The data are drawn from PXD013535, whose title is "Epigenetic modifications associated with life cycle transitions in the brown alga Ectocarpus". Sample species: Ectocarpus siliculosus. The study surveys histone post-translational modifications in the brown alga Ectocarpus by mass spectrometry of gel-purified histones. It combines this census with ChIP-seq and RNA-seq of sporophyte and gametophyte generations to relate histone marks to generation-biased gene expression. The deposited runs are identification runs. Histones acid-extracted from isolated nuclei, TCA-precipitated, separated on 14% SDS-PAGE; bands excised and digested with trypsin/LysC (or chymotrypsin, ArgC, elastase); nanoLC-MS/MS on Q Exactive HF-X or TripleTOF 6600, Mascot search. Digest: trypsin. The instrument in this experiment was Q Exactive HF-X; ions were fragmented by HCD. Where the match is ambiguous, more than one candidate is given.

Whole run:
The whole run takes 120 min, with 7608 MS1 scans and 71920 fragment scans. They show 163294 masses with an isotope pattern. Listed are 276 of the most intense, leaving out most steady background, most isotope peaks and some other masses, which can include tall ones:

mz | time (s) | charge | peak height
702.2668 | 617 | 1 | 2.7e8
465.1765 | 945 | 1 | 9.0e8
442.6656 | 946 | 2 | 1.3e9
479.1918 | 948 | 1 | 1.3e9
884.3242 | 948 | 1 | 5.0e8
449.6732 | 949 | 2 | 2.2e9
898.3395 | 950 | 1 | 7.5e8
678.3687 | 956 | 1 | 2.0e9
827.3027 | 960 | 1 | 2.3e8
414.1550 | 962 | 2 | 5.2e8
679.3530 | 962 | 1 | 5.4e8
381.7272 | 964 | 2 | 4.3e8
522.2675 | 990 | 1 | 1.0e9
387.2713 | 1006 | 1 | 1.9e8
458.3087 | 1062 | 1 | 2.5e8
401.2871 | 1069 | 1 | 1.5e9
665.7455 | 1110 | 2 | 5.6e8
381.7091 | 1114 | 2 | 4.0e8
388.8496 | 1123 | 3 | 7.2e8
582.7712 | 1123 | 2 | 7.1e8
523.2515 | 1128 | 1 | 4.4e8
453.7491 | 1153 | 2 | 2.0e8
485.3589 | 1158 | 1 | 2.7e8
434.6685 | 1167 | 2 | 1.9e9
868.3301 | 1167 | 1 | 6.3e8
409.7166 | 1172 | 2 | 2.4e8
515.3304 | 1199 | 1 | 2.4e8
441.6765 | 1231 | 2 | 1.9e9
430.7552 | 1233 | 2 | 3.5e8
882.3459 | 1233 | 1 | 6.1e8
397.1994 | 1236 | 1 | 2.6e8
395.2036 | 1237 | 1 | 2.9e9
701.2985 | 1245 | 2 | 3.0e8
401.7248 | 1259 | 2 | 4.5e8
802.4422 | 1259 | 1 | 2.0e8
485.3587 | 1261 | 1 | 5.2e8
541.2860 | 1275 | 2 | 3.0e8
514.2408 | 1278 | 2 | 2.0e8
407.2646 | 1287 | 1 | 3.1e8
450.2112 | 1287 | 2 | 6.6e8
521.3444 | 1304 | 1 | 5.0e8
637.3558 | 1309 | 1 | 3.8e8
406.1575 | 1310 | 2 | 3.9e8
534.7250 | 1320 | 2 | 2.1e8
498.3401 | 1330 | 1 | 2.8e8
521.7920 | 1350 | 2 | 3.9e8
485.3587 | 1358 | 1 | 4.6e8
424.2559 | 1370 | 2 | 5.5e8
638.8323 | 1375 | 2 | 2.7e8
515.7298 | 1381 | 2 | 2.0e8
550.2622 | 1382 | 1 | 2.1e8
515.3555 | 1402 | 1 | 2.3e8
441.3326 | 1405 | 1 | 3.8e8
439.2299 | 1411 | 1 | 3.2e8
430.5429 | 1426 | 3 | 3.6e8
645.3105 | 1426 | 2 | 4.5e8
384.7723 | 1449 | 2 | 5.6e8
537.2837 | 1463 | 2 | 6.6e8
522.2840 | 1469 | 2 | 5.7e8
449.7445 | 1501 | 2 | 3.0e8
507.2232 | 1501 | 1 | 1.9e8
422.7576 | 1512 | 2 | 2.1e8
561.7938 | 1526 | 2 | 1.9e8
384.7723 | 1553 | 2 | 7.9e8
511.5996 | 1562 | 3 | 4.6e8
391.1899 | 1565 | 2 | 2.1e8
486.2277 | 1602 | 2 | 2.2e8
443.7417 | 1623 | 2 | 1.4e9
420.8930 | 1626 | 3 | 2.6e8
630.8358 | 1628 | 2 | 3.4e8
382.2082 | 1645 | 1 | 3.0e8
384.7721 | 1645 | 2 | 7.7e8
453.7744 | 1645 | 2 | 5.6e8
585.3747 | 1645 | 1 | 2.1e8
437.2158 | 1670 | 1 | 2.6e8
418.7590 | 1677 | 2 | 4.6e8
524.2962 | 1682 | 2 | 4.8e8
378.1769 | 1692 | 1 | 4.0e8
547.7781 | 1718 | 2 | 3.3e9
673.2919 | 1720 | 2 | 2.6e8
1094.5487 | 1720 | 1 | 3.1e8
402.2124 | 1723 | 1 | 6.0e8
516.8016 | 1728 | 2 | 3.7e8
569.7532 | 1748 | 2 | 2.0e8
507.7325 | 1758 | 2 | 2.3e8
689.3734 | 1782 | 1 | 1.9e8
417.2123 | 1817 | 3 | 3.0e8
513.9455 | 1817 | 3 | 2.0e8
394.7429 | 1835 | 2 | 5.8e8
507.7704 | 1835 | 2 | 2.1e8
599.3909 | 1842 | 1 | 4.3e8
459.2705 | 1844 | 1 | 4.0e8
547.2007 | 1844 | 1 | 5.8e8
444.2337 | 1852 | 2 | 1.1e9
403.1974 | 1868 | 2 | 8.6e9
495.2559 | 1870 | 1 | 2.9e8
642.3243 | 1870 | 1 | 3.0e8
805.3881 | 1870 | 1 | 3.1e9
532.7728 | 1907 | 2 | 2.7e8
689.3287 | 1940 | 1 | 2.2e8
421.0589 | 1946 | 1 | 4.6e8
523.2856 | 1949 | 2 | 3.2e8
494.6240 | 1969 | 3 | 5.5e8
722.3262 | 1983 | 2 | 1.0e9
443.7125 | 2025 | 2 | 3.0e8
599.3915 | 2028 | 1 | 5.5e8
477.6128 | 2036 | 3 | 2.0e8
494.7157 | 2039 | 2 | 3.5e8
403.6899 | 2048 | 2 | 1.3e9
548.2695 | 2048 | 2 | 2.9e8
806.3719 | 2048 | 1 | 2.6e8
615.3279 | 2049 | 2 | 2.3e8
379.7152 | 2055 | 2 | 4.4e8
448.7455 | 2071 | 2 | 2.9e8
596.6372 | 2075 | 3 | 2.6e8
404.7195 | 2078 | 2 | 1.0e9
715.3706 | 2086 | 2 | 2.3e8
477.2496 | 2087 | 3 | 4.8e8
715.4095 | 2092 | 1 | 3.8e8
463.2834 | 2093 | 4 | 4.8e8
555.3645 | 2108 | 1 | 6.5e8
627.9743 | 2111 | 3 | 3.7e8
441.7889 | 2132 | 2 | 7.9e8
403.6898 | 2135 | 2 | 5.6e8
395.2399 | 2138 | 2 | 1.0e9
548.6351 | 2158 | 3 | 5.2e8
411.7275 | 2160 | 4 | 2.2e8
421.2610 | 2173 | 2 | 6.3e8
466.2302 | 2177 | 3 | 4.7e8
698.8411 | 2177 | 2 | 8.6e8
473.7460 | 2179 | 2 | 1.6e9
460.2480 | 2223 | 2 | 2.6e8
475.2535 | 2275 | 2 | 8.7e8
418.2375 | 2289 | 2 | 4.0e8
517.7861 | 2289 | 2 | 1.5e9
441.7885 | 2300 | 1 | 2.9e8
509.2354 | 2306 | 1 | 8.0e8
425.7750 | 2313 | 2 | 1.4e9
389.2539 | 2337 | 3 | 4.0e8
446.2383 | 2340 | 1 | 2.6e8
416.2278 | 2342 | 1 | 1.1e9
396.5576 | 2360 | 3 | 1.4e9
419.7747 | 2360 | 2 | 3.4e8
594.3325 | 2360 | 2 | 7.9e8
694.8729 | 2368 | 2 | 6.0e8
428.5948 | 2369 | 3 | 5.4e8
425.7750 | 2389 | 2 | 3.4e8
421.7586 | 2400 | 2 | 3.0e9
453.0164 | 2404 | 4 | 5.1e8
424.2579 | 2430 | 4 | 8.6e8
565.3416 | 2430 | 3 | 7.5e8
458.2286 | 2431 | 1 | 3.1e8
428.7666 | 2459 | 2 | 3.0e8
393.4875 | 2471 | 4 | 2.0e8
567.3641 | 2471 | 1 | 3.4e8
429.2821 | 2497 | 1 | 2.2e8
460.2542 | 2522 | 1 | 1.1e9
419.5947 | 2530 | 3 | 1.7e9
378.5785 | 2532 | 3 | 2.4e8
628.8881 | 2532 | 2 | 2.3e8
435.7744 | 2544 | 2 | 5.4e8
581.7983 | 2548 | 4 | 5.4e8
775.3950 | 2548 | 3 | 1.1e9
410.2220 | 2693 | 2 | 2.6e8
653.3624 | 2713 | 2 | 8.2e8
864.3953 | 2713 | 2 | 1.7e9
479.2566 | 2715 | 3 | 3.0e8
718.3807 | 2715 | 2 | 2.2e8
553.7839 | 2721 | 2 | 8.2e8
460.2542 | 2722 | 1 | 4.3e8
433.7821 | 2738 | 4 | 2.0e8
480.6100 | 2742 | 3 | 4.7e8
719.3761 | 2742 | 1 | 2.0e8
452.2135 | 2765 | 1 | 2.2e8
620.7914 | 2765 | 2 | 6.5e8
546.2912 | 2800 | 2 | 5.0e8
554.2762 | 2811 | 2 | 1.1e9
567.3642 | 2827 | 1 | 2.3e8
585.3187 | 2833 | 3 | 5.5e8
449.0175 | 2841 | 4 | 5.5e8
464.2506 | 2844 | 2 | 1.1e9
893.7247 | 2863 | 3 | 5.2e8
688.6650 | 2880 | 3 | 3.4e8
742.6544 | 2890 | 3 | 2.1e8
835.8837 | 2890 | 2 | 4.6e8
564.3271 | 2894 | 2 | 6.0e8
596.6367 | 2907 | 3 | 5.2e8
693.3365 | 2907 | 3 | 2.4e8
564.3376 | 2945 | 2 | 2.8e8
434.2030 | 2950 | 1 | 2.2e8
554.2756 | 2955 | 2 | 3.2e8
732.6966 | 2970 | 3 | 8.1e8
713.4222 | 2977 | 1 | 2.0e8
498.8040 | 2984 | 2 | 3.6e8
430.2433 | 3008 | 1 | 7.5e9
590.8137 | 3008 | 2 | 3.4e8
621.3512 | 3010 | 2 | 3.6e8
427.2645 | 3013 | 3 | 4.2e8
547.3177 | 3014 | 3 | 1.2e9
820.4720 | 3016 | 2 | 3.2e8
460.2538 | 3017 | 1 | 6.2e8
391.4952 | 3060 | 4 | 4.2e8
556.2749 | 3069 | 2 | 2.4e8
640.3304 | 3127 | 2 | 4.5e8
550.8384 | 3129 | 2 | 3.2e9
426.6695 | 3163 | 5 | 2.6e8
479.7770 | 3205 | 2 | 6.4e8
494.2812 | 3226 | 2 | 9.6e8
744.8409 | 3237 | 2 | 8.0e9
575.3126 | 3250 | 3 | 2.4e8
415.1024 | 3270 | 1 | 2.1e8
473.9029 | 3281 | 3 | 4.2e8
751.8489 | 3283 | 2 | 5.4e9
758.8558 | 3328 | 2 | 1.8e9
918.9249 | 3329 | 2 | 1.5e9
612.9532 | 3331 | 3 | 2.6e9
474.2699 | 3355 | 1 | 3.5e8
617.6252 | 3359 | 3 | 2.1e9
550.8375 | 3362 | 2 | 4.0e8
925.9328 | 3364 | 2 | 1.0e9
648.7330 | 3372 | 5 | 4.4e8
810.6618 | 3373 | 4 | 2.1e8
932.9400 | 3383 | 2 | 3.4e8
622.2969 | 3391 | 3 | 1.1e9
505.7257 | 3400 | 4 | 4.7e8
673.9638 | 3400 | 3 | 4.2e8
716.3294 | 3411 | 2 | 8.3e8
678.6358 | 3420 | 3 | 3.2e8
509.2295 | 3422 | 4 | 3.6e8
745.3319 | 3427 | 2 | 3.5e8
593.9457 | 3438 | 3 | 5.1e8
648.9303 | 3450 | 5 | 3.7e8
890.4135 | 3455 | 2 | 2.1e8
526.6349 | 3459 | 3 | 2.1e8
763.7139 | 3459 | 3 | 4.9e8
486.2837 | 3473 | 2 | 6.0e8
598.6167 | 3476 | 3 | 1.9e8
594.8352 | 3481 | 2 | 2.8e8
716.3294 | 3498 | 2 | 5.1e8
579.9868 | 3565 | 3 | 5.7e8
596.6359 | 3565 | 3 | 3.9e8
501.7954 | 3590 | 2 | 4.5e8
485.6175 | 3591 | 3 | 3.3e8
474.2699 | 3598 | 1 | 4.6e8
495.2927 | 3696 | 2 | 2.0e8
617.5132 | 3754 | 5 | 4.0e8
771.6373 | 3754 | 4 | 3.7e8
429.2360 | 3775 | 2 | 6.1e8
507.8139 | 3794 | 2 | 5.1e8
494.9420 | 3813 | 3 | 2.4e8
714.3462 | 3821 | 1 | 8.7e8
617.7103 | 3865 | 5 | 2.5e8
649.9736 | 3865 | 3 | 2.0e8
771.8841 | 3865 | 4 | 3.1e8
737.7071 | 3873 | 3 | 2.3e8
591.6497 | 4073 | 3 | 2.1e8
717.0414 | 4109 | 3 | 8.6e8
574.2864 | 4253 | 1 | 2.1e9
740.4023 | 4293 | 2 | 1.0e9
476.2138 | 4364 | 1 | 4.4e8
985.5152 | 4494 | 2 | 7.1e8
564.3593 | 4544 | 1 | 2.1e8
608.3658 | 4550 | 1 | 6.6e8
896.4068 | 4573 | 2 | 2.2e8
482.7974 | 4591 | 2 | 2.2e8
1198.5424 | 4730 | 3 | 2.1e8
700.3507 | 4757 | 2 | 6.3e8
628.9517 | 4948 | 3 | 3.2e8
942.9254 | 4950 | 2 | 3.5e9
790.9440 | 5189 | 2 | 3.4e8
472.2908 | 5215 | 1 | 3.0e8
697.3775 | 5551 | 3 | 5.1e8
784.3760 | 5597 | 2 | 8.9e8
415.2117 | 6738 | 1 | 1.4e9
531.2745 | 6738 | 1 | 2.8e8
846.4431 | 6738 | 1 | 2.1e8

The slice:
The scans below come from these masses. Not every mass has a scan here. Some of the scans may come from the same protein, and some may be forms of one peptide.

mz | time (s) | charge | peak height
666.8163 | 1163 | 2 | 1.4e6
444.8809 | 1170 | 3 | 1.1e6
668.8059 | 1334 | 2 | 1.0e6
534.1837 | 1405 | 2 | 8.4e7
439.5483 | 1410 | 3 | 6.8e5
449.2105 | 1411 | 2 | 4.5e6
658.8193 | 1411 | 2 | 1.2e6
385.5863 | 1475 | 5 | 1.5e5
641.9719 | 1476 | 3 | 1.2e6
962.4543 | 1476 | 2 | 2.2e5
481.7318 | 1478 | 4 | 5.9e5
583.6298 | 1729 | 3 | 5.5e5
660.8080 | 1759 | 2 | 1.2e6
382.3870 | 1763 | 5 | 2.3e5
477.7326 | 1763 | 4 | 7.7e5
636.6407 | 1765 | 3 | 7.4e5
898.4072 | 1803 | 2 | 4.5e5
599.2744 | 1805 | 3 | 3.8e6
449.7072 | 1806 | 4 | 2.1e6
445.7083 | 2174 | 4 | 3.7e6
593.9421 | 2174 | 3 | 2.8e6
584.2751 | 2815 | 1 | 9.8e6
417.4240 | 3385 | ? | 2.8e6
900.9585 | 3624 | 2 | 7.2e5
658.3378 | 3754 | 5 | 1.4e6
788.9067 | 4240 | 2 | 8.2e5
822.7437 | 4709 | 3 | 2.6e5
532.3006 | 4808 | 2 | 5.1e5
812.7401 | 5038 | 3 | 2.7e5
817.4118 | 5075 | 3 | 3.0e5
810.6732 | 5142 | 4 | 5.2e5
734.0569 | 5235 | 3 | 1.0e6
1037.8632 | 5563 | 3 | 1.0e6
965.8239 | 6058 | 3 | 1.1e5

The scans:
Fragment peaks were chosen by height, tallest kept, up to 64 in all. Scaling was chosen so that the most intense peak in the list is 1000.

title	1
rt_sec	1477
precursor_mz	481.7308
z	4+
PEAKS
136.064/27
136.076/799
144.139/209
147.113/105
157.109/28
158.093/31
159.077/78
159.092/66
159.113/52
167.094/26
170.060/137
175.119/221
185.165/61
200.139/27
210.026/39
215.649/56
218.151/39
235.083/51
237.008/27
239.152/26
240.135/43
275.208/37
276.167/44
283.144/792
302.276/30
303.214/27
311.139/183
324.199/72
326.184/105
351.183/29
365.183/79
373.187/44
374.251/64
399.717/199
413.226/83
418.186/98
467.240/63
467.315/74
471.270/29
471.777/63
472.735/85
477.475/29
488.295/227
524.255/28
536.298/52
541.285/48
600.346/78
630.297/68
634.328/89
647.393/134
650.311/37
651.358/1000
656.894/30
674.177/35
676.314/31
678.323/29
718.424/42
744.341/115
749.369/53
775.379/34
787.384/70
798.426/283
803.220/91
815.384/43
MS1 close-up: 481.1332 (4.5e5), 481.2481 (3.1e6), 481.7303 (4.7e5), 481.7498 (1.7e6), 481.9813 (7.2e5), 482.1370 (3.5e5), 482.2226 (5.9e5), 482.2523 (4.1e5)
Fragment assignments:
147.113: y1 +K
275.208: y2 +K
647.393: y5 +PFQ
324.199: y5^2
718.424: y6 +A
477.475: precursor-17^4
159.092: Imm-W
First choice: WREM(ox)DDNDKAPFQKK
Est. probability: 0.90
Source protein: ATHMG (ARABIDOPSIS THALIANA HIGH MOBILITY GROUP) transcription factor (Esi_0159_0039, D7FLE3)

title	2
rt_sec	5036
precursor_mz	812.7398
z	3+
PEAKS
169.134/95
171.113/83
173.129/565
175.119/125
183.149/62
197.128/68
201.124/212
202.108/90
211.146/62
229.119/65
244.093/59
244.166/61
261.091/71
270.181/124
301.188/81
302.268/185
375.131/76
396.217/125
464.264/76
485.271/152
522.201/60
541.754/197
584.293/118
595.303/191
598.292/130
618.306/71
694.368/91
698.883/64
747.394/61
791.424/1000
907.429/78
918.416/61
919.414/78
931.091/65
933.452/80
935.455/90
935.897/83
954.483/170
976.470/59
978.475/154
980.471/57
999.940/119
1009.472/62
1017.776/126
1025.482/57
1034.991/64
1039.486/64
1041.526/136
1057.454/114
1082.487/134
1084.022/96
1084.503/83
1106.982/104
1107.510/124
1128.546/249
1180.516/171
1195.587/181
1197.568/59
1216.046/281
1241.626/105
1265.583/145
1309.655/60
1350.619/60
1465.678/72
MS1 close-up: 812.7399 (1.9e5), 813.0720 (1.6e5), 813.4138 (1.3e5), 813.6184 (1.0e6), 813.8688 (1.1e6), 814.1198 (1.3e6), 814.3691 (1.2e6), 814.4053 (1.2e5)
Fragment assignments:
175.119: y1 +R
464.264: y4 +FAA
595.303: y5 +M
694.368: y6 +V
791.424: y7 +P
396.217: y7^2
954.483: y8 +Y
1041.526: y9 +S
1128.546: y10 +S
1241.626: y11 +L
1084.022: y19^2
171.113: b2 +LG
270.181: b3 +V
1082.487: b10
541.754: b10^2
1195.587: b11 +L
598.292: b11^2
1025.482: y18-18^2
935.455: b9-18
169.134: internal-PV-28
173.129: internal-LS-28
197.128: internal-PV
201.124: internal-LS
229.119: internal-VE
First choice: LGVVEC(cam)ASHELLSSYPVMFAAR
Est. probability: 0.99
Source protein: Peptidase M24 domain-containing protein (Esi_0297_0001, D7FVN0)

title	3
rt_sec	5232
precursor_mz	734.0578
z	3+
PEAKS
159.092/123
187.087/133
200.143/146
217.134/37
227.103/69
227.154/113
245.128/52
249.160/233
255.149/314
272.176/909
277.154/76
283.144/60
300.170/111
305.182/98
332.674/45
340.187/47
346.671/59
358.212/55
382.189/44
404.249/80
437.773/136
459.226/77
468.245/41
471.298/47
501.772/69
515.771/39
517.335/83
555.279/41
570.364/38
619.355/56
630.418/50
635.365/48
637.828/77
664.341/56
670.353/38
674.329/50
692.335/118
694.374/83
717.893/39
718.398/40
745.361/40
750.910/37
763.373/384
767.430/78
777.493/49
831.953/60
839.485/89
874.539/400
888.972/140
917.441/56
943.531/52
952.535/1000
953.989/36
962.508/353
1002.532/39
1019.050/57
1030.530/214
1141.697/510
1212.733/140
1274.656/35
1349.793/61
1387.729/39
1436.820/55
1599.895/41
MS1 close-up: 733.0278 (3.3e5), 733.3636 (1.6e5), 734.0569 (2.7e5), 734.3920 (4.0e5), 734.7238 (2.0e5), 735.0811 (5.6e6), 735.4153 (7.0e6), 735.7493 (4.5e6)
Fragment assignments:
619.355: y5
717.893: y12^2
767.430: y13^2 +V
831.953: y14^2 +E
888.972: y15^2 +N
962.508: y16^2 +F
1019.050: y17^2 +L
277.154: b2 +YL
358.212: y3-17
953.989: y16-17^2
249.160: a2
718.398: y12^2 13C
First choice: YLFNEVNTRFPSLPFSLR
Est. probability: 0.90
Source protein: Peptidase M24 domain-containing protein (Esi_0297_0001, D7FVN0)

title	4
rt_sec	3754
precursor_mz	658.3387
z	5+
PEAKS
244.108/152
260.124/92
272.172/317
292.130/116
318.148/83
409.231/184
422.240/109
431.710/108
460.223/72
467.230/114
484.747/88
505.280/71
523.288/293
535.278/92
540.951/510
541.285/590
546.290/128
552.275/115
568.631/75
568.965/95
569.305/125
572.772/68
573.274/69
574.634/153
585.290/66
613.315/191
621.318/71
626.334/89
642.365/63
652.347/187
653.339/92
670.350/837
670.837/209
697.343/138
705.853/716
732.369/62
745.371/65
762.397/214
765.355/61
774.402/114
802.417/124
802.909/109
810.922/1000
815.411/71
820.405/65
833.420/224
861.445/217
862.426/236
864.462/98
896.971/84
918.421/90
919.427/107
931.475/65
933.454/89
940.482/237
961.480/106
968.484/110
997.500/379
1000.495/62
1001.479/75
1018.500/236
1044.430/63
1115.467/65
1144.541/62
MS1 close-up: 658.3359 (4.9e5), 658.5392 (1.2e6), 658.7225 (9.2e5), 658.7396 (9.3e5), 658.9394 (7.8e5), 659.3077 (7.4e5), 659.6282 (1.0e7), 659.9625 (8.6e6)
Fragment assignments: no assignments
First choice: no confident match

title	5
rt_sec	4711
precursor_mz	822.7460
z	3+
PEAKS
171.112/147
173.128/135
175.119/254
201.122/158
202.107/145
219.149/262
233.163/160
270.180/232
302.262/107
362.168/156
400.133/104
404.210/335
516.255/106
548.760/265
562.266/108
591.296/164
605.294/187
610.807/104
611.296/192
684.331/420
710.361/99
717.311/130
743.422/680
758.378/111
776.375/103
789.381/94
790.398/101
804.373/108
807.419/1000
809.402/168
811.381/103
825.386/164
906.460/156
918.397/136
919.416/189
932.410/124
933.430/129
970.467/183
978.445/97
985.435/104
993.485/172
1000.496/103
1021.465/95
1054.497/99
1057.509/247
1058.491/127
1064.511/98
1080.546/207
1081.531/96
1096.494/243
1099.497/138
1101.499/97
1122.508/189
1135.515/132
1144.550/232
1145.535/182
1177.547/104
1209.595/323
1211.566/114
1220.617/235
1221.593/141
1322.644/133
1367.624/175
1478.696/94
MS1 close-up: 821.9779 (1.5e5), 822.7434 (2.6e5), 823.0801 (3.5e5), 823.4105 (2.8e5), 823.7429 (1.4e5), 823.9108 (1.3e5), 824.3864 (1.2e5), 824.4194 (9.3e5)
Compared with scan 2, the neutral mass is about 30.02 Da heavier. Recurring here: that scan's b2, b3 and y1.
Fragment assignments:
175.119: y1 +R
611.296: y5
710.361: y6 +V
807.419: y7 +P
404.210: y7^2
970.467: y8 +Y
1057.509: y9 +S
1144.550: y10 +S
171.112: b2 +LG
270.180: b3 +V
1096.494: b10
548.760: b10^2
1209.595: b11 +L
605.294: b11^2
743.422: y7-64
790.398: y7-17
1080.546: y10-64
562.266: internal-PVM(ox)FA
First choice: LGVVEC(pam)ASHELLSSYPVM(ox)FAAR
Est. probability: 0.65
Alternative assignments: none of these, 0.35
Source protein: Peptidase M24 domain-containing protein (Esi_0297_0001, D7FVN0), if the peptide is right

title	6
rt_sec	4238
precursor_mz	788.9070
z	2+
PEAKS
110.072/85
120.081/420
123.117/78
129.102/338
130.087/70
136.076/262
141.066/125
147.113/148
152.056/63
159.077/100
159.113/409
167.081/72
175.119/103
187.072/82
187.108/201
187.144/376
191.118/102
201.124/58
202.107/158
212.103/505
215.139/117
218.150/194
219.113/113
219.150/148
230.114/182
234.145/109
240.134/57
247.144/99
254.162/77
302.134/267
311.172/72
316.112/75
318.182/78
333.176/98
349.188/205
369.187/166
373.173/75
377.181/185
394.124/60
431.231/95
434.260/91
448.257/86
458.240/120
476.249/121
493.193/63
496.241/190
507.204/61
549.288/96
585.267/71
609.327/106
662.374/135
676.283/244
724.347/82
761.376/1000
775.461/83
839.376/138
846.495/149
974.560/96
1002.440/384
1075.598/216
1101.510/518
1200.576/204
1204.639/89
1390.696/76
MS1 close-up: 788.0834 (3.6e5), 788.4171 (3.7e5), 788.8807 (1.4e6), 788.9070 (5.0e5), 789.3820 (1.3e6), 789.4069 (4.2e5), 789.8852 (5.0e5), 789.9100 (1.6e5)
Fragment assignments:
147.113: y1 +K
234.145: y2 +S
434.260: y4 +TV
549.288: y5 +D
662.374: y6 +L
775.461: y7 +I
846.495: y8 +A
974.560: y9 +Q
1075.598: y10 +T
1204.639: y11 +E
1390.696: y13 +DA
187.108: b2 +SV
302.134: b3 +D
373.173: b4 +A
129.102: y1-18
130.087: y1-17
159.113: a2
316.112: internal-DAE
First choice: SVDAETQAILDTVSK
Est. probability: 0.99
Source protein: Peptidase M24 domain-containing protein (Esi_0297_0001, D7FVN0)
Looks chimeric with: GTAFVVYDDIYDAK (2+, m/z 788.88): b2 159.077, y2 218.150, b3 230.114, y3 333.176, b4 377.181, b5 476.249, y4 496.241, y5 609.327, y6 724.347, y7 839.376, y8 1002.440, y9 1101.510, y10 1200.576

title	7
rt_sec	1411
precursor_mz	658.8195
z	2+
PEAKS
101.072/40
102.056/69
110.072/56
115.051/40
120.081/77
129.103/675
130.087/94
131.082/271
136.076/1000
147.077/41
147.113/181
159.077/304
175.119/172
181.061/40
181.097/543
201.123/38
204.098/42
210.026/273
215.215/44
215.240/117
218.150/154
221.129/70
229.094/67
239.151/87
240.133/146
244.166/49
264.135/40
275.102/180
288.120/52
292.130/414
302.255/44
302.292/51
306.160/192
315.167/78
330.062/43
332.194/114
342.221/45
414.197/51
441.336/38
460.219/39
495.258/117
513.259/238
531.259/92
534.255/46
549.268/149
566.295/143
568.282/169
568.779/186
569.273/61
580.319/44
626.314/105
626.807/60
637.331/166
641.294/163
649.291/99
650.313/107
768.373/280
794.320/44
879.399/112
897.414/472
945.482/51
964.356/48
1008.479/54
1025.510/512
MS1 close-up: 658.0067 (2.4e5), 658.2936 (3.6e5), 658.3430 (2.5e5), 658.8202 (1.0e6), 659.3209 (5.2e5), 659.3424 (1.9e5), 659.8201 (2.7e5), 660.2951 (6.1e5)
Fragment assignments:
147.113: y1 +K
218.150: y2 +A
332.194: y3 +N
495.258: y4 +Y
566.295: y5 +A
637.331: y6 +A
768.373: y7 +M
897.414: y8 +E
1025.510: y9 +K
513.259: y9^2
292.130: b2 +YQ
549.268: b4 +KE
129.103: y1-18
130.087: y1-17
201.123: y2-17
315.167: y3-17
879.399: y8-18
1008.479: y9-17
568.282: y10-18^2
568.779: y10-17^2
275.102: b2-17
531.259: b4-18
264.135: a2
650.313: precursor-17^2
101.072: Imm-Q
102.056: Imm-E
136.076: Imm-Y
First choice: YQKEMAAYNAK
Est. probability: 0.99
Source protein: ATHMG (ARABIDOPSIS THALIANA HIGH MOBILITY GROUP) transcription factor (Esi_0159_0039, D7FLE3)

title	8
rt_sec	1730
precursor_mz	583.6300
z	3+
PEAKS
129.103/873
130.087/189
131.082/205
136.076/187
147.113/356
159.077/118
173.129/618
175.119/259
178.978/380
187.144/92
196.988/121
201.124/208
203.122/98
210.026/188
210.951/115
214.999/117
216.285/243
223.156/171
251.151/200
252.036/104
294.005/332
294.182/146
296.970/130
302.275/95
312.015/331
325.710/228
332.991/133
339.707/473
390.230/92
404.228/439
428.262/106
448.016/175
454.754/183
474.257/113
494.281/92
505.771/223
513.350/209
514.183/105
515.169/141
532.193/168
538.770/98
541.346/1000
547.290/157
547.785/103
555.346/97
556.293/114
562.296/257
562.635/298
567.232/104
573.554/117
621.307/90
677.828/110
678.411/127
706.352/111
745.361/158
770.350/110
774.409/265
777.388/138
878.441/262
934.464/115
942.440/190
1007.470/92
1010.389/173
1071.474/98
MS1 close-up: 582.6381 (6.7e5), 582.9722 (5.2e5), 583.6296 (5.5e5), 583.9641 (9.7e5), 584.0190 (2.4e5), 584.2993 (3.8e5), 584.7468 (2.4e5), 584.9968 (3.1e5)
Fragment assignments:
147.113: y1 +K
294.182: y2 +F
770.350: y6
942.440: y8 +TA
1071.474: y9 +E
428.262: b4
541.346: b5 +L
678.411: b6 +H
339.707: b6^2
404.228: b7^2 +E
454.754: b8^2 +T
547.290: b10^2 +AN
677.828: b12^2 +M(ox)N
129.103: y1-18
130.087: y1-17
706.352: y6-64
777.388: y7-64
878.441: y8-64
513.350: a5
562.296: precursor-64^3
562.635: precursor-64^3 13C
First choice: RLTGLHETANM(ox)NTFK
Est. probability: 0.99
Source protein: Glutamine synthetase (Esi_0072_0092, D8LSG6)

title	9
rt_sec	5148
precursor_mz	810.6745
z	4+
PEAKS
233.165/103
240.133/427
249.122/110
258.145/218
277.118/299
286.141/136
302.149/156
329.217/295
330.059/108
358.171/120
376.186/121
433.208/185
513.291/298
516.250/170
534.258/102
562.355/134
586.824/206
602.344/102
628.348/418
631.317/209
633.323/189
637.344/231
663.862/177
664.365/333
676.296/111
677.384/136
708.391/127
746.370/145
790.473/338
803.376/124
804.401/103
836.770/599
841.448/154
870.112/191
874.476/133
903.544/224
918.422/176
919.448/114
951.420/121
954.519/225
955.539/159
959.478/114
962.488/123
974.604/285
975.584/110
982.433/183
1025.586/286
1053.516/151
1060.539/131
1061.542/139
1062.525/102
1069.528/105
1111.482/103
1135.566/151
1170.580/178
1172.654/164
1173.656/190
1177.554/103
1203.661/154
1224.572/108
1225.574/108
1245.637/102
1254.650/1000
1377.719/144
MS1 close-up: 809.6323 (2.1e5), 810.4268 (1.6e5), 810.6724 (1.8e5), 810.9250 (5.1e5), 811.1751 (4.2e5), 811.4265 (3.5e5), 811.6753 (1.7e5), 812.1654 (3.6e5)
Fragment assignments:
562.355: y5
677.384: y6 +D
790.473: y7 +L
903.544: y8 +I
974.604: y9 +A
602.344: y11^2 +TQ
1061.542: y20^2
1170.580: y22^2 +AF
804.401: y23^3 +A
1254.650: y24^2 +P
836.770: y24^3
1377.719: y26^2 +FV
258.145: b3 +VTG
633.323: b6 +VEF
1069.528: b21^2
1245.637: y24-18^2
240.133: b3-18
286.141: internal-GVE
376.186: internal-VEF
433.208: internal-GVEF
First choice: VTGVEFVPAAFSSDKSVDAETQAILDTVSKK
Est. probability: 0.90
Source protein: Peptidase M24 domain-containing protein (Esi_0297_0001, D7FVN0)

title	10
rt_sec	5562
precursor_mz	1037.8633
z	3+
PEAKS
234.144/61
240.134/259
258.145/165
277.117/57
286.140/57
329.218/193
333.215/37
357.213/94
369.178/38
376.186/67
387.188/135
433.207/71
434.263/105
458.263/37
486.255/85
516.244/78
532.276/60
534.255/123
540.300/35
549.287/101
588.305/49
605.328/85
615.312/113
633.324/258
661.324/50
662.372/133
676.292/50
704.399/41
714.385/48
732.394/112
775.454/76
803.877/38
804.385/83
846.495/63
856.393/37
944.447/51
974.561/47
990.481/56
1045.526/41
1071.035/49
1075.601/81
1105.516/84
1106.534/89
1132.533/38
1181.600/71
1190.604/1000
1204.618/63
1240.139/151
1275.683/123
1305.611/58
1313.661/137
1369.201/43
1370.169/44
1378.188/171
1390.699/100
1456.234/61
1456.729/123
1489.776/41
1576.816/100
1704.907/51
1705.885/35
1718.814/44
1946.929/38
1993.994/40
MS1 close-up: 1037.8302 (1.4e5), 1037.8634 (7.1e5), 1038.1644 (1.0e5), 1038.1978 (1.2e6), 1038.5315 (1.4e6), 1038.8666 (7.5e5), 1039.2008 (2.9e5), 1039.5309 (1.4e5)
Compared with scan 9, the neutral mass is about 128.10 Da lighter. The peaks in common include that scan's b3 and b6. Shifted by that mass: scan 9's y5 to 434.263 (y4 here), y6 to 549.287 (y5 here), y7 to 662.372 (y6 here), y8 to 775.454 (y7 here), y9 to 846.495 (y8 here).
Fragment assignments:
234.144: y2 +SK
333.215: y3 +V
434.263: y4 +T
549.287: y5 +D
662.372: y6 +L
775.454: y7 +I
846.495: y8 +A
974.561: y9 +Q
1075.601: y10 +T
1275.683: y12 +AE
1390.699: y13 +D
1489.776: y14 +V
1576.816: y15 +S
1704.907: y16 +K
1993.994: y19 +SSD
1071.035: y20^2 +F
1190.604: y23^2 +PAA
1240.139: y24^2 +V
1313.661: y25^2 +F
1378.188: y26^2 +E
1456.234: y28^2 +GV
258.145: b3 +VTG
357.213: b4 +V
486.255: b5 +E
633.324: b6 +F
732.394: b7 +V
1181.600: y23-18^2
1369.201: y26-18^2
240.134: b3-18
615.312: b6-18
714.385: b7-18
329.218: a4
458.263: a5
605.328: a6
704.399: a7
277.117: internal-EF
286.140: internal-GVE
376.186: internal-VEF
387.188: internal-TGVE
433.207: internal-GVEF
1456.729: y28^2 13C
First choice: VTGVEFVPAAFSSDKSVDAETQAILDTVSK
Est. probability: 0.99
Source protein: Peptidase M24 domain-containing protein (Esi_0297_0001, D7FVN0)

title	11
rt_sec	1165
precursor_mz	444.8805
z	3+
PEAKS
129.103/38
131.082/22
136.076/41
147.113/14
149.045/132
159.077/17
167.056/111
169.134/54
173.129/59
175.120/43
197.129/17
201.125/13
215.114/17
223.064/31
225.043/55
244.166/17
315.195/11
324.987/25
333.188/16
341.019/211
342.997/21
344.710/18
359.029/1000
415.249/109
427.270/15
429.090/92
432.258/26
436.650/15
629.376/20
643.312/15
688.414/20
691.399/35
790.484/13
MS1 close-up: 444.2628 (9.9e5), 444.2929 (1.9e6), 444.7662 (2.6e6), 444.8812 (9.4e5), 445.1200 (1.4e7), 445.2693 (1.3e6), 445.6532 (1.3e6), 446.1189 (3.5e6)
Fragment assignments:
147.113: y1 +K
129.103: y1-18
201.125: y2-17
136.076: Imm-Y
First choice: YQKEM(ox)AAYNAK
Est. probability: 0.60
Alternative assignments: none of these, 0.40
Source protein: ATHMG (ARABIDOPSIS THALIANA HIGH MOBILITY GROUP) transcription factor (Esi_0159_0039, D7FLE3), if the peptide is right

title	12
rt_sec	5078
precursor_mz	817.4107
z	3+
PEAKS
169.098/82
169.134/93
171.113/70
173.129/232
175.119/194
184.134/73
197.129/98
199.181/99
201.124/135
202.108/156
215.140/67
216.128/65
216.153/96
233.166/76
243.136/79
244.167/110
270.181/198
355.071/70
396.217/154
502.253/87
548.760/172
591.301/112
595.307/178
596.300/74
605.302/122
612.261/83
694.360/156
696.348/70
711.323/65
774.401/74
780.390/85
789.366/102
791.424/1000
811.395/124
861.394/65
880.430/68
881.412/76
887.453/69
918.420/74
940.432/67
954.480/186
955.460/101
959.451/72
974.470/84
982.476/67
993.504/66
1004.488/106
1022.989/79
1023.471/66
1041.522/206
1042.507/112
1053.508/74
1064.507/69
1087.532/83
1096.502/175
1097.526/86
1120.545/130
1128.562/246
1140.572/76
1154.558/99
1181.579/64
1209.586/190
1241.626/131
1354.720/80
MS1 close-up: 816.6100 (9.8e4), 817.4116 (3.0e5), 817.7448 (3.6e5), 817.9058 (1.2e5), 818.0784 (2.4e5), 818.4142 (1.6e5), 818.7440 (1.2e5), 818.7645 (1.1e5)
Against scan 2, this peptide measures about 14.01 Da heavier. Shared peaks include scan 2's y1, y5, y7, y7^2, y8, y9, y10 and y11. Moved by the same mass, divided by the ion's charge: scan 2's b10 to 1096.502, b10^2 to 548.760, b11 to 1209.586, b11^2 to 605.302.
Fragment assignments:
175.119: y1 +R
595.307: y5
791.424: y7 +PV
396.217: y7^2
954.480: y8 +Y
1041.522: y9 +S
1128.562: y10 +S
1241.626: y11 +L
1354.720: y12 +L
1140.572: y20^2
171.113: b2 +LG
270.181: b3 +V
1096.502: b10
548.760: b10^2
1209.586: b11 +L
605.302: b11^2
774.401: y7-17
596.300: b11-18^2
696.348: b13-18^2
169.134: internal-PV-28
173.129: internal-LS-28
197.129: internal-PV
201.124: internal-LS
215.140: internal-EL-28
243.136: internal-EL
First choice: LGVVEC(pam)ASHELLSSYPVMFAAR
Est. probability: 0.65
Alternative assignments: none of these, 0.35
Source protein: Peptidase M24 domain-containing protein (Esi_0297_0001, D7FVN0), if the peptide is right

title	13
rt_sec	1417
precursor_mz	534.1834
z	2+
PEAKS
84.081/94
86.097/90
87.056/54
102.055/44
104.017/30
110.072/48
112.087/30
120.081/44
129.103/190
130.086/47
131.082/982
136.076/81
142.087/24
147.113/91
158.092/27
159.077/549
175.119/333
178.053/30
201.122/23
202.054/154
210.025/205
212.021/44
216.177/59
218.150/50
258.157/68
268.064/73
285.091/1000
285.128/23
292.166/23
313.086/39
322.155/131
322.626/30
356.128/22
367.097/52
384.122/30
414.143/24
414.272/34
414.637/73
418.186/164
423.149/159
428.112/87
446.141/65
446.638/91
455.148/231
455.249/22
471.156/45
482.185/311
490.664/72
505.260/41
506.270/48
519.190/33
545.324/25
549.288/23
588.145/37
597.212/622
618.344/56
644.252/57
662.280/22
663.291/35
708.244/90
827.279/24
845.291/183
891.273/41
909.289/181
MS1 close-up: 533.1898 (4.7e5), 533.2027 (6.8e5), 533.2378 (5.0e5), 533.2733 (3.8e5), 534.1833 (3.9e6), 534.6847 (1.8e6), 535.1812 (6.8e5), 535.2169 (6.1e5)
Fragment assignments: no assignments
First choice: unassigned

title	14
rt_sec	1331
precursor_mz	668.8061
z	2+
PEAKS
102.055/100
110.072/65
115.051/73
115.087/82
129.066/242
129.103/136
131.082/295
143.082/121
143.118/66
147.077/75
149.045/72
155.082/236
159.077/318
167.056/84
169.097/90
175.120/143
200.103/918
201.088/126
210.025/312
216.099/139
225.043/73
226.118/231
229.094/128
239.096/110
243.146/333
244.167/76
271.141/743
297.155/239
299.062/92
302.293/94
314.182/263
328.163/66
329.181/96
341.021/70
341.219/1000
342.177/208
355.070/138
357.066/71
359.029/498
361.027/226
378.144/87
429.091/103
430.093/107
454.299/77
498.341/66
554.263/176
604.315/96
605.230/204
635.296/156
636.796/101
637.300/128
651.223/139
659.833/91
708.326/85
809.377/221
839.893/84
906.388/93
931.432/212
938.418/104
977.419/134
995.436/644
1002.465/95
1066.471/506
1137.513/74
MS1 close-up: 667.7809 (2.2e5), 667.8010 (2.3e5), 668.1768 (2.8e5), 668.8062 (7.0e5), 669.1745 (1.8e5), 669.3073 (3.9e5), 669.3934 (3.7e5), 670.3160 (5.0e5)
Fragment assignments:
708.326: y6
809.377: y7 +T
938.418: y8 +E
995.436: y9 +G
1066.471: y10 +A
1137.513: y11 +A
129.066: b2 +AG
200.103: b3 +A
271.141: b4 +A
342.177: b5 +A
201.088: y2-18
977.419: y9-18
243.146: a4
314.182: a5
102.055: Imm-E
First choice: AGAAAGETK(me)AM(ox)EEA
Est. probability: 0.99
Source protein: Peptidase M24 domain-containing protein (Esi_0297_0001, D7FVN0)

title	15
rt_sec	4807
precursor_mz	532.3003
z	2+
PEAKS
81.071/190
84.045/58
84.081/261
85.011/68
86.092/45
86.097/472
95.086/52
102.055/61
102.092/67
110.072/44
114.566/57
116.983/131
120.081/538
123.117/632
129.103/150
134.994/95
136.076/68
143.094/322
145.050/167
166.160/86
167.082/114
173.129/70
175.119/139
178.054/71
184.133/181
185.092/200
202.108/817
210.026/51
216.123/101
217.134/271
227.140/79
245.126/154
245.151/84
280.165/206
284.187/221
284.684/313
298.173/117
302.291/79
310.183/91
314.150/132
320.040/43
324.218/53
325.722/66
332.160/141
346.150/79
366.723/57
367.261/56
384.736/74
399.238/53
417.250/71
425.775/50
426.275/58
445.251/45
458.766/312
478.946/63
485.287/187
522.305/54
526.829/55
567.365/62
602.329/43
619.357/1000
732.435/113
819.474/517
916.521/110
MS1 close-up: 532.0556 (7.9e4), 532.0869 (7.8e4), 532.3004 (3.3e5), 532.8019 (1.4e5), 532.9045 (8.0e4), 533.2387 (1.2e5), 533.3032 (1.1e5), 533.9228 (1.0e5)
Fragment assignments:
175.119: y1 +R
522.305: y4 +FSL
619.357: y5 +P
310.183: y5^2
732.435: y6 +L
366.723: y6^2
819.474: y7 +S
916.521: y8 +P
458.766: y8^2
245.126: b2 +FP
332.160: b3 +S
445.251: b4 +L
602.329: y5-17
314.150: b3-18
217.134: a2
417.250: a4
167.082: internal-PS-18
185.092: internal-PS
86.097: Imm-L/I
120.081: Imm-F
First choice: FPSLPFSLR
Est. probability: 0.99
Source protein: Peptidase M24 domain-containing protein (Esi_0297_0001, D7FVN0)

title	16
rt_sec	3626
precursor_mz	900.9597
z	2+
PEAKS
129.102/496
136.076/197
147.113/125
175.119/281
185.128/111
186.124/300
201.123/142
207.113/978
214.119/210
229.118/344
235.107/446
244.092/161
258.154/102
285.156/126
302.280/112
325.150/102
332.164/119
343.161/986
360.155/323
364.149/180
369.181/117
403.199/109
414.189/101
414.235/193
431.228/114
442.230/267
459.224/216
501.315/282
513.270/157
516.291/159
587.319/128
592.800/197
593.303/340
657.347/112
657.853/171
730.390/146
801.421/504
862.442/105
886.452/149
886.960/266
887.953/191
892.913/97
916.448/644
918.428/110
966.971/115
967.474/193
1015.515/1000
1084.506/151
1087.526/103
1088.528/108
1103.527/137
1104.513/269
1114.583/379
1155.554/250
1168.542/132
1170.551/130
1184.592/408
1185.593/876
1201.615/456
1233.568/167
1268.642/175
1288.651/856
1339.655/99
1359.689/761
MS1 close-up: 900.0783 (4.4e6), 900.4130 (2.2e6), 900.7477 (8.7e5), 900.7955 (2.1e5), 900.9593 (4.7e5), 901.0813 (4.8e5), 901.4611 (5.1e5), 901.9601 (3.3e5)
Fragment assignments:
175.119: y1 +R
501.315: y4 +LNV
730.390: y6 +ND
801.421: y7 +A
916.448: y8 +D
1015.515: y9 +V
1114.583: y10 +V
1201.615: y11 +S
1288.651: y12 +S
1359.689: y13 +A
229.118: b2 +VE
343.161: b3 +N
442.230: b4 +V
513.270: b5 +A
1184.592: y11-17
592.800: y11-17^2
325.150: b3-18
1168.542: b12-17
201.123: a2
414.235: a4
186.124: internal-NV-28
214.119: internal-NV
244.092: internal-EN
285.156: internal-NVA
First choice: VENVASSVVDANDLNVR
Est. probability: 0.99
Source protein: Glutamine synthetase (Esi_0072_0092, D8LSG6)

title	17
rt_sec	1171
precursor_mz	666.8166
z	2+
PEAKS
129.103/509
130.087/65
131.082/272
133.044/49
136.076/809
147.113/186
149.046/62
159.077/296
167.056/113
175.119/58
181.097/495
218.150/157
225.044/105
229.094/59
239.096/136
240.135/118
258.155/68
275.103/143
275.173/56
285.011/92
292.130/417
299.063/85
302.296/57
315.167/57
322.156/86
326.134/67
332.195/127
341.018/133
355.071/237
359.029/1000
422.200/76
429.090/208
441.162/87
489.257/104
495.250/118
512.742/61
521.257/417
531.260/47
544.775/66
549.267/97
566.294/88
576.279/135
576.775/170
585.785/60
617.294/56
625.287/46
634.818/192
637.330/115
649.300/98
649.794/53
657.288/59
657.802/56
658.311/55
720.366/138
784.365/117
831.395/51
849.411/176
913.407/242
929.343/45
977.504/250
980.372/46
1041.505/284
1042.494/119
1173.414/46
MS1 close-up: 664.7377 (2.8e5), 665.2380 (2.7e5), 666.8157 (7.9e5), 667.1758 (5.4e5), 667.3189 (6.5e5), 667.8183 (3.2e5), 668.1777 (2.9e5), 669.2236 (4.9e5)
Relative to scan 7, this peptide measures about 15.99 Da heavier. The peaks in common include scan 7's b2, b4, y1, y2, y3, y5 and y6. Moved by the same mass, divided by the ion's charge: scan 7's y7 to 784.365, y8 to 913.407, y9 to 1041.505, y9^2 to 521.257.
Fragment assignments:
147.113: y1 +K
218.150: y2 +A
332.195: y3 +N
566.294: y5 +AY
637.330: y6 +A
784.365: y7 +M(ox)
913.407: y8 +E
1041.505: y9 +K
521.257: y9^2
292.130: b2 +YQ
549.267: b4 +KE
129.103: y1-18
130.087: y1-17
315.167: y3-17
720.366: y7-64
849.411: y8-64
977.504: y9-64
489.257: y9-64^2
512.742: y9-17^2
576.279: y10-18^2
576.775: y10-17^2
275.103: b2-17
531.260: b4-18
634.818: precursor-64^2
658.311: precursor-17^2
136.076: Imm-Y
First choice: YQKEM(ox)AAYNAK
Est. probability: 0.99
Source protein: ATHMG (ARABIDOPSIS THALIANA HIGH MOBILITY GROUP) transcription factor (Esi_0159_0039, D7FLE3)

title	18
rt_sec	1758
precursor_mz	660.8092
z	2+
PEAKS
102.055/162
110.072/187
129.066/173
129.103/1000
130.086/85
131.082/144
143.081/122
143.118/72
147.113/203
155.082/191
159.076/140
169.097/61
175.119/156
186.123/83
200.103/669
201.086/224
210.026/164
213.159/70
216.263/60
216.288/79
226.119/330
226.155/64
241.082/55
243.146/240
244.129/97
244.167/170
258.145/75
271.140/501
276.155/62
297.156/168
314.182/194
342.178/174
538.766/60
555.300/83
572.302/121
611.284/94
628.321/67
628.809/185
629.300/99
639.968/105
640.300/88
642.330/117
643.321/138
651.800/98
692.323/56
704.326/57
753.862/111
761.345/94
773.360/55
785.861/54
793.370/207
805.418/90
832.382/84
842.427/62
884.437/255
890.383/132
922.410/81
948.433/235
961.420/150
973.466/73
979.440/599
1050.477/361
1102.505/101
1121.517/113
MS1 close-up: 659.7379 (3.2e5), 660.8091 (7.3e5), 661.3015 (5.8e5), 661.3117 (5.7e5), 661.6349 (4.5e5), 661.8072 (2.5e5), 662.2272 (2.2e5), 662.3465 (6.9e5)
Relative to scan 14, the neutral mass is about 15.99 Da lighter. Recurring here: scan 14's b2, b3, b4 and b5. Moved by the same mass: that scan's y6 to 692.323, y7 to 793.370, y8 to 922.410, y9 to 979.440, y10 to 1050.477.
Fragment assignments:
692.323: y6
793.370: y7 +T
922.410: y8 +E
979.440: y9 +G
1050.477: y10 +A
1121.517: y11 +A
129.066: b2 +AG
200.103: b3 +A
271.140: b4 +A
342.178: b5 +A
629.300: b8 +GET
842.427: b10 +K(me)A
973.466: b11 +M
1102.505: b12 +E
201.086: y2-18
961.420: y9-18
611.284: b8-18
243.146: a4
314.182: a5
651.800: precursor-18^2
102.055: Imm-E
First choice: AGAAAGETK(me)AMEEA
Est. probability: 0.99
Source protein: Peptidase M24 domain-containing protein (Esi_0297_0001, D7FVN0)

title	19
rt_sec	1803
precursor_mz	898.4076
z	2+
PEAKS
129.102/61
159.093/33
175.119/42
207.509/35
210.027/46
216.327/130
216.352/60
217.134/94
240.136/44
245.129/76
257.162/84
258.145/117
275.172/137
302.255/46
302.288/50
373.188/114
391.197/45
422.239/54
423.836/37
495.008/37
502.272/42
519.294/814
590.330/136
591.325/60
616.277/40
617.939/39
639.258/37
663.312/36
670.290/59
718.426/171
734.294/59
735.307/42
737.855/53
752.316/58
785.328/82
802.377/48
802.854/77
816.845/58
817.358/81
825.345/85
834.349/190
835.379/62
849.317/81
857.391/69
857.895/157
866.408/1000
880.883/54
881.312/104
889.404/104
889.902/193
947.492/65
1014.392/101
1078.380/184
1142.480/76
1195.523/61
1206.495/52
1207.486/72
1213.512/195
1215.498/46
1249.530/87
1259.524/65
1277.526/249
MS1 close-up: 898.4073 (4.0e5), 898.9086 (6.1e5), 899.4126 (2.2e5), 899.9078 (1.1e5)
Fragment assignments:
275.172: y2 +QK
422.239: y3 +F
519.294: y4 +P
590.330: y5 +A
718.426: y6 +K
947.492: y8 +ND
734.294: b5
849.317: b6 +D
1078.380: b8 +ND
1206.495: b9 +K
1277.526: b10 +A
639.258: b10^2
825.345: b13^2 +PFQ
129.102: y1-18
257.162: y2-18
258.145: y2-17
502.272: y4-17
670.290: b5-64
1014.392: b8-64
1142.480: b9-64
1259.524: b10-18
752.316: b12-18^2
816.845: b13-17^2
1249.530: a10
866.408: precursor-64^2
889.404: precursor-18^2
889.902: precursor-17^2
217.134: internal-PF-28
245.129: internal-PF
373.188: internal-PFQ
159.093: Imm-W
First choice: WREM(ox)DDNDKAPFQK
Est. probability: 0.99
Source protein: ATHMG (ARABIDOPSIS THALIANA HIGH MOBILITY GROUP) transcription factor (Esi_0159_0039, D7FLE3)

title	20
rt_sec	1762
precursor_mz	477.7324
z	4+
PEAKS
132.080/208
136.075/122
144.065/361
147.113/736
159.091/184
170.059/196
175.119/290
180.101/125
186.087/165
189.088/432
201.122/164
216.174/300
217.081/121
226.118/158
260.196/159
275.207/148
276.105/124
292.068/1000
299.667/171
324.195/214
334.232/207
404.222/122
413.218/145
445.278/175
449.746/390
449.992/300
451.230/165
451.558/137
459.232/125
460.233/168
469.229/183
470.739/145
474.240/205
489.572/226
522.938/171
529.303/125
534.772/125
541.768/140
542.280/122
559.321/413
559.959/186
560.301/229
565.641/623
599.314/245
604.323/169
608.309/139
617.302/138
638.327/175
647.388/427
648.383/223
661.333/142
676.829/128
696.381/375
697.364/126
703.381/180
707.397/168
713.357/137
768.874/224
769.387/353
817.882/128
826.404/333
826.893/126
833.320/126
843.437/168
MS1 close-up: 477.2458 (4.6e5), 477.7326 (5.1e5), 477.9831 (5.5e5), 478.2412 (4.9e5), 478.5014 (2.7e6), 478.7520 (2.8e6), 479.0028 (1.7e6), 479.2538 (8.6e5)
Relative to scan 1, this peptide measures about 15.99 Da lighter. Shared peaks include scan 1's y1, y2, y5 and y5^2.
Fragment assignments:
147.113: y1 +K
275.207: y2 +K
647.388: y5 +PFQ
324.195: y5^2
833.320: b6
159.091: Imm-W
First choice: WREMDDNDKAPFQKK
Est. probability: 0.90
Source protein: ATHMG (ARABIDOPSIS THALIANA HIGH MOBILITY GROUP) transcription factor (Esi_0159_0039, D7FLE3)
Looks chimeric with: DTKRPDVQQFHNANIK (4+, m/z 478.50): b2 217.081, y2 260.196, y4 445.278, y5 559.321, y6 696.381, b6 713.357

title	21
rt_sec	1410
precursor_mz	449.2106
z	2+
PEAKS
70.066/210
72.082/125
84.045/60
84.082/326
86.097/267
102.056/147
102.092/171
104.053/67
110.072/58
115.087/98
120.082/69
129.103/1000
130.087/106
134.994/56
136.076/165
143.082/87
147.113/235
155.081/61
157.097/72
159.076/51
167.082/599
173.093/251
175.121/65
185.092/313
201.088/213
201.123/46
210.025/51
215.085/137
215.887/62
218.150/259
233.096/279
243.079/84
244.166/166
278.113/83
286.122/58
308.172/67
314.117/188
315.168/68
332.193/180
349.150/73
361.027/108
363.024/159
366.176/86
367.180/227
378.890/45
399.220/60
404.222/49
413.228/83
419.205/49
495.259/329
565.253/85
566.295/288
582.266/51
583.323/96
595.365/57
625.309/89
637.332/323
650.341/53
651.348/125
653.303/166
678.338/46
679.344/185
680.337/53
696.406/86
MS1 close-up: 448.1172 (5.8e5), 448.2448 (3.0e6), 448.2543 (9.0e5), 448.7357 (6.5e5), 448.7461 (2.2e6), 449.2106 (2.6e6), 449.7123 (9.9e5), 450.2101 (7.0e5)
Compared with scan 7, this peptide measures about 419.22 Da lighter. Recurring here: scan 7's y1, y2, y3, y4, y5 and y6.
Fragment assignments:
147.113: y1 +K
218.150: y2 +A
332.193: y3 +N
495.259: y4 +Y
566.295: y5 +A
637.332: y6 +A
129.103: y1-18
130.087: y1-17
201.123: y2-17
315.168: y3-17
243.079: b2-18
314.117: b3-18
102.056: a1
233.096: a2
349.150: internal-AYN
84.045: Imm-E-18
84.082: Imm-K-17
104.053: Imm-M
136.076: Imm-Y
First choice: EMAAYNAK
Est. probability: 0.99
Source protein: ATHMG (ARABIDOPSIS THALIANA HIGH MOBILITY GROUP) transcription factor (Esi_0159_0039, D7FLE3)

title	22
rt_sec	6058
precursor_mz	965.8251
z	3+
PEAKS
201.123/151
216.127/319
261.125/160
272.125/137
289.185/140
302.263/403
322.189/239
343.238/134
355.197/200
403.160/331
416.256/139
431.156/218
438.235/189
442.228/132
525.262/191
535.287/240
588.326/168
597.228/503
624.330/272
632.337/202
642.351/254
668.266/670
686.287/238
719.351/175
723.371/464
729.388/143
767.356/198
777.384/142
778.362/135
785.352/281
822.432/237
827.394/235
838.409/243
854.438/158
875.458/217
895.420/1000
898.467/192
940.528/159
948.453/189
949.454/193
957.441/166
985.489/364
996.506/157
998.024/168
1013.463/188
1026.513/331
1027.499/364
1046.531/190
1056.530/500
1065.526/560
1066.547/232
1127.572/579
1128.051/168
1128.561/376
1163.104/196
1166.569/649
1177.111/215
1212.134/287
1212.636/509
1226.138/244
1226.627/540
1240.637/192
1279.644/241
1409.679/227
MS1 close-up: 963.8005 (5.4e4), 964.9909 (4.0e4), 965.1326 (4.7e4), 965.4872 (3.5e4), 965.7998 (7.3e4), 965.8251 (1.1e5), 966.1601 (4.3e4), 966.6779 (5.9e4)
Fragment assignments:
289.185: y3 +AAK
588.326: y6 +AEV
822.432: y8 +YA
985.489: y9 +Y
1056.530: y10 +A
1127.572: y11 +A
1240.637: y12 +L
642.351: b7
201.123: y2-17
624.330: b7-18
First choice: VGVDVATPVTGPEADVM(ox)LAAYYAAEVAAK via the M+1 peak
Est. probability: 0.90
Source protein: Peptidase M24 domain-containing protein (Esi_0297_0001, D7FVN0)

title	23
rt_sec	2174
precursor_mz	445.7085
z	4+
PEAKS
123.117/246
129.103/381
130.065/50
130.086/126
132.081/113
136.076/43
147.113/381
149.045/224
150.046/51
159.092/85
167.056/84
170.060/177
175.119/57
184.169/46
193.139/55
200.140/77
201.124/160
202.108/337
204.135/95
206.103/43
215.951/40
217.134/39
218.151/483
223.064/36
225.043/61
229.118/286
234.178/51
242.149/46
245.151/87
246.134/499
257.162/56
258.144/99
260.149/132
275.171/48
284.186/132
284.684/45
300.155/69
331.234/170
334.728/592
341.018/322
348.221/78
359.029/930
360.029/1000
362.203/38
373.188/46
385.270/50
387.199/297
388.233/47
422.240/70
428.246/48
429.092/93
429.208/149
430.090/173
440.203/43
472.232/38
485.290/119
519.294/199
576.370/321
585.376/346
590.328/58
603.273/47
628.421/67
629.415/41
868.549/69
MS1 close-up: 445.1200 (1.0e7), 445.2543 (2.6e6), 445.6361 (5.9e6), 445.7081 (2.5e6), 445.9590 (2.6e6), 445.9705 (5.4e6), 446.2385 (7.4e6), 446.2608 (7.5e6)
Compared with scan 19, the neutral mass is about 16.00 Da lighter. Recurring here: scan 19's y2, y3, y4 and y5.
Fragment assignments:
147.113: y1 +K
275.171: y2 +Q
422.240: y3 +F
519.294: y4 +P
260.149: y4^2
590.328: y5 +A
472.232: b3 +WRE
603.273: b4 +M
129.103: y1-18
130.086: y1-17
257.162: y2-18
258.144: y2-17
159.092: Imm-W
First choice: WREMDDNDKAPFQK
Est. probability: 0.90
Source protein: ATHMG (ARABIDOPSIS THALIANA HIGH MOBILITY GROUP) transcription factor (Esi_0159_0039, D7FLE3)

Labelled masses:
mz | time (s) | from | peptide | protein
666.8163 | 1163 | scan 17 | YQKEM(ox)AAYNAK | ATHMG (ARABIDOPSIS THALIANA HIGH MOBILITY GROUP) transcription factor (D7FLE3)
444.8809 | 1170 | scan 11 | YQKEM(ox)AAYNAK (uncertain) | ATHMG (ARABIDOPSIS THALIANA HIGH MOBILITY GROUP) transcription factor (D7FLE3), if the peptide is right
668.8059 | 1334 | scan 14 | AGAAAGETK(me)AM(ox)EEA | Peptidase M24 domain-containing protein (D7FVN0)
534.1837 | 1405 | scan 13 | unlabelled | -
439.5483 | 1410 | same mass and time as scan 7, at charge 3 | YQKEMAAYNAK | ATHMG (ARABIDOPSIS THALIANA HIGH MOBILITY GROUP) transcription factor (D7FLE3)
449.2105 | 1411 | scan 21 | EMAAYNAK | ATHMG (ARABIDOPSIS THALIANA HIGH MOBILITY GROUP) transcription factor (D7FLE3)
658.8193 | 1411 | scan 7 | YQKEMAAYNAK | ATHMG (ARABIDOPSIS THALIANA HIGH MOBILITY GROUP) transcription factor (D7FLE3)
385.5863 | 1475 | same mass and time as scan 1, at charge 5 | WREM(ox)DDNDKAPFQKK | ATHMG (ARABIDOPSIS THALIANA HIGH MOBILITY GROUP) transcription factor (D7FLE3)
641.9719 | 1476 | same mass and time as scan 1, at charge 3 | WREM(ox)DDNDKAPFQKK | ATHMG (ARABIDOPSIS THALIANA HIGH MOBILITY GROUP) transcription factor (D7FLE3)
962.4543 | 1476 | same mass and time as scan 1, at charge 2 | WREM(ox)DDNDKAPFQKK | ATHMG (ARABIDOPSIS THALIANA HIGH MOBILITY GROUP) transcription factor (D7FLE3)
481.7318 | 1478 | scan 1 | WREM(ox)DDNDKAPFQKK | ATHMG (ARABIDOPSIS THALIANA HIGH MOBILITY GROUP) transcription factor (D7FLE3)
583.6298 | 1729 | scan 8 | RLTGLHETANM(ox)NTFK | Glutamine synthetase (D8LSG6)
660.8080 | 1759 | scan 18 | AGAAAGETK(me)AMEEA | Peptidase M24 domain-containing protein (D7FVN0)
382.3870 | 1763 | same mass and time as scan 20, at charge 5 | WREMDDNDKAPFQKK | ATHMG (ARABIDOPSIS THALIANA HIGH MOBILITY GROUP) transcription factor (D7FLE3)
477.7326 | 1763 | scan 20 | WREMDDNDKAPFQKK | ATHMG (ARABIDOPSIS THALIANA HIGH MOBILITY GROUP) transcription factor (D7FLE3)
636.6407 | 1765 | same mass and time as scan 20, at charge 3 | WREMDDNDKAPFQKK | ATHMG (ARABIDOPSIS THALIANA HIGH MOBILITY GROUP) transcription factor (D7FLE3)
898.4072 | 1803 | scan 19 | WREM(ox)DDNDKAPFQK | ATHMG (ARABIDOPSIS THALIANA HIGH MOBILITY GROUP) transcription factor (D7FLE3)
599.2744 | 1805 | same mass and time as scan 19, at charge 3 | WREM(ox)DDNDKAPFQK | ATHMG (ARABIDOPSIS THALIANA HIGH MOBILITY GROUP) transcription factor (D7FLE3)
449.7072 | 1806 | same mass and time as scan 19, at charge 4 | WREM(ox)DDNDKAPFQK | ATHMG (ARABIDOPSIS THALIANA HIGH MOBILITY GROUP) transcription factor (D7FLE3)
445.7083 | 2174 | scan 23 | WREMDDNDKAPFQK | ATHMG (ARABIDOPSIS THALIANA HIGH MOBILITY GROUP) transcription factor (D7FLE3)
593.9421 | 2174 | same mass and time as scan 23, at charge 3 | WREMDDNDKAPFQK | ATHMG (ARABIDOPSIS THALIANA HIGH MOBILITY GROUP) transcription factor (D7FLE3)
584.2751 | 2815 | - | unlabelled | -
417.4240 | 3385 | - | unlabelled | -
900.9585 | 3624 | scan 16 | VENVASSVVDANDLNVR | Glutamine synthetase (D8LSG6)
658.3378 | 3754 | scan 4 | unlabelled | -
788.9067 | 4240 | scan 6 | SVDAETQAILDTVSK | Peptidase M24 domain-containing protein (D7FVN0)
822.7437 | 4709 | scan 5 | LGVVEC(pam)ASHELLSSYPVM(ox)FAAR (uncertain) | Peptidase M24 domain-containing protein (D7FVN0), if the peptide is right
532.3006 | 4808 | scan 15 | FPSLPFSLR | Peptidase M24 domain-containing protein (D7FVN0)
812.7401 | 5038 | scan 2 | LGVVEC(cam)ASHELLSSYPVMFAAR | Peptidase M24 domain-containing protein (D7FVN0)
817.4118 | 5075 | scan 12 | LGVVEC(pam)ASHELLSSYPVMFAAR (uncertain) | Peptidase M24 domain-containing protein (D7FVN0), if the peptide is right
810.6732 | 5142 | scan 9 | VTGVEFVPAAFSSDKSVDAETQAILDTVSKK | Peptidase M24 domain-containing protein (D7FVN0)
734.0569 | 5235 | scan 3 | YLFNEVNTRFPSLPFSLR | Peptidase M24 domain-containing protein (D7FVN0)
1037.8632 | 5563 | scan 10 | VTGVEFVPAAFSSDKSVDAETQAILDTVSK | Peptidase M24 domain-containing protein (D7FVN0)
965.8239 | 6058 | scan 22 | VGVDVATPVTGPEADVM(ox)LAAYYAAEVAAK via the M+1 peak | Peptidase M24 domain-containing protein (D7FVN0)

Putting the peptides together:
- Scans 1, 7, 17, 19, 20, 21 and 23: 4 peptides of ATHMG (ARABIDOPSIS THALIANA HIGH MOBILITY GROUP) transcription factor (Esi_0159_0039, D7FLE3). These scans cover residues 31-45 and 53-63 of its 84 residues. Scan 11 may belong here too.
- Scans 2, 3, 6, 9, 10, 14, 15, 18 and 22: 8 peptides of Peptidase M24 domain-containing protein (Esi_0297_0001, D7FVN0). These scans cover residues 147-175, 279-296, 306-327, 348-378 and 388-401 of its 401 residues. Scans 5 and 12 may belong here too.
- Scans 8 and 16: 2 peptides of Glutamine synthetase (Esi_0072_0092, D8LSG6). These scans cover residues 28-44 and 339-353 of its 407 residues.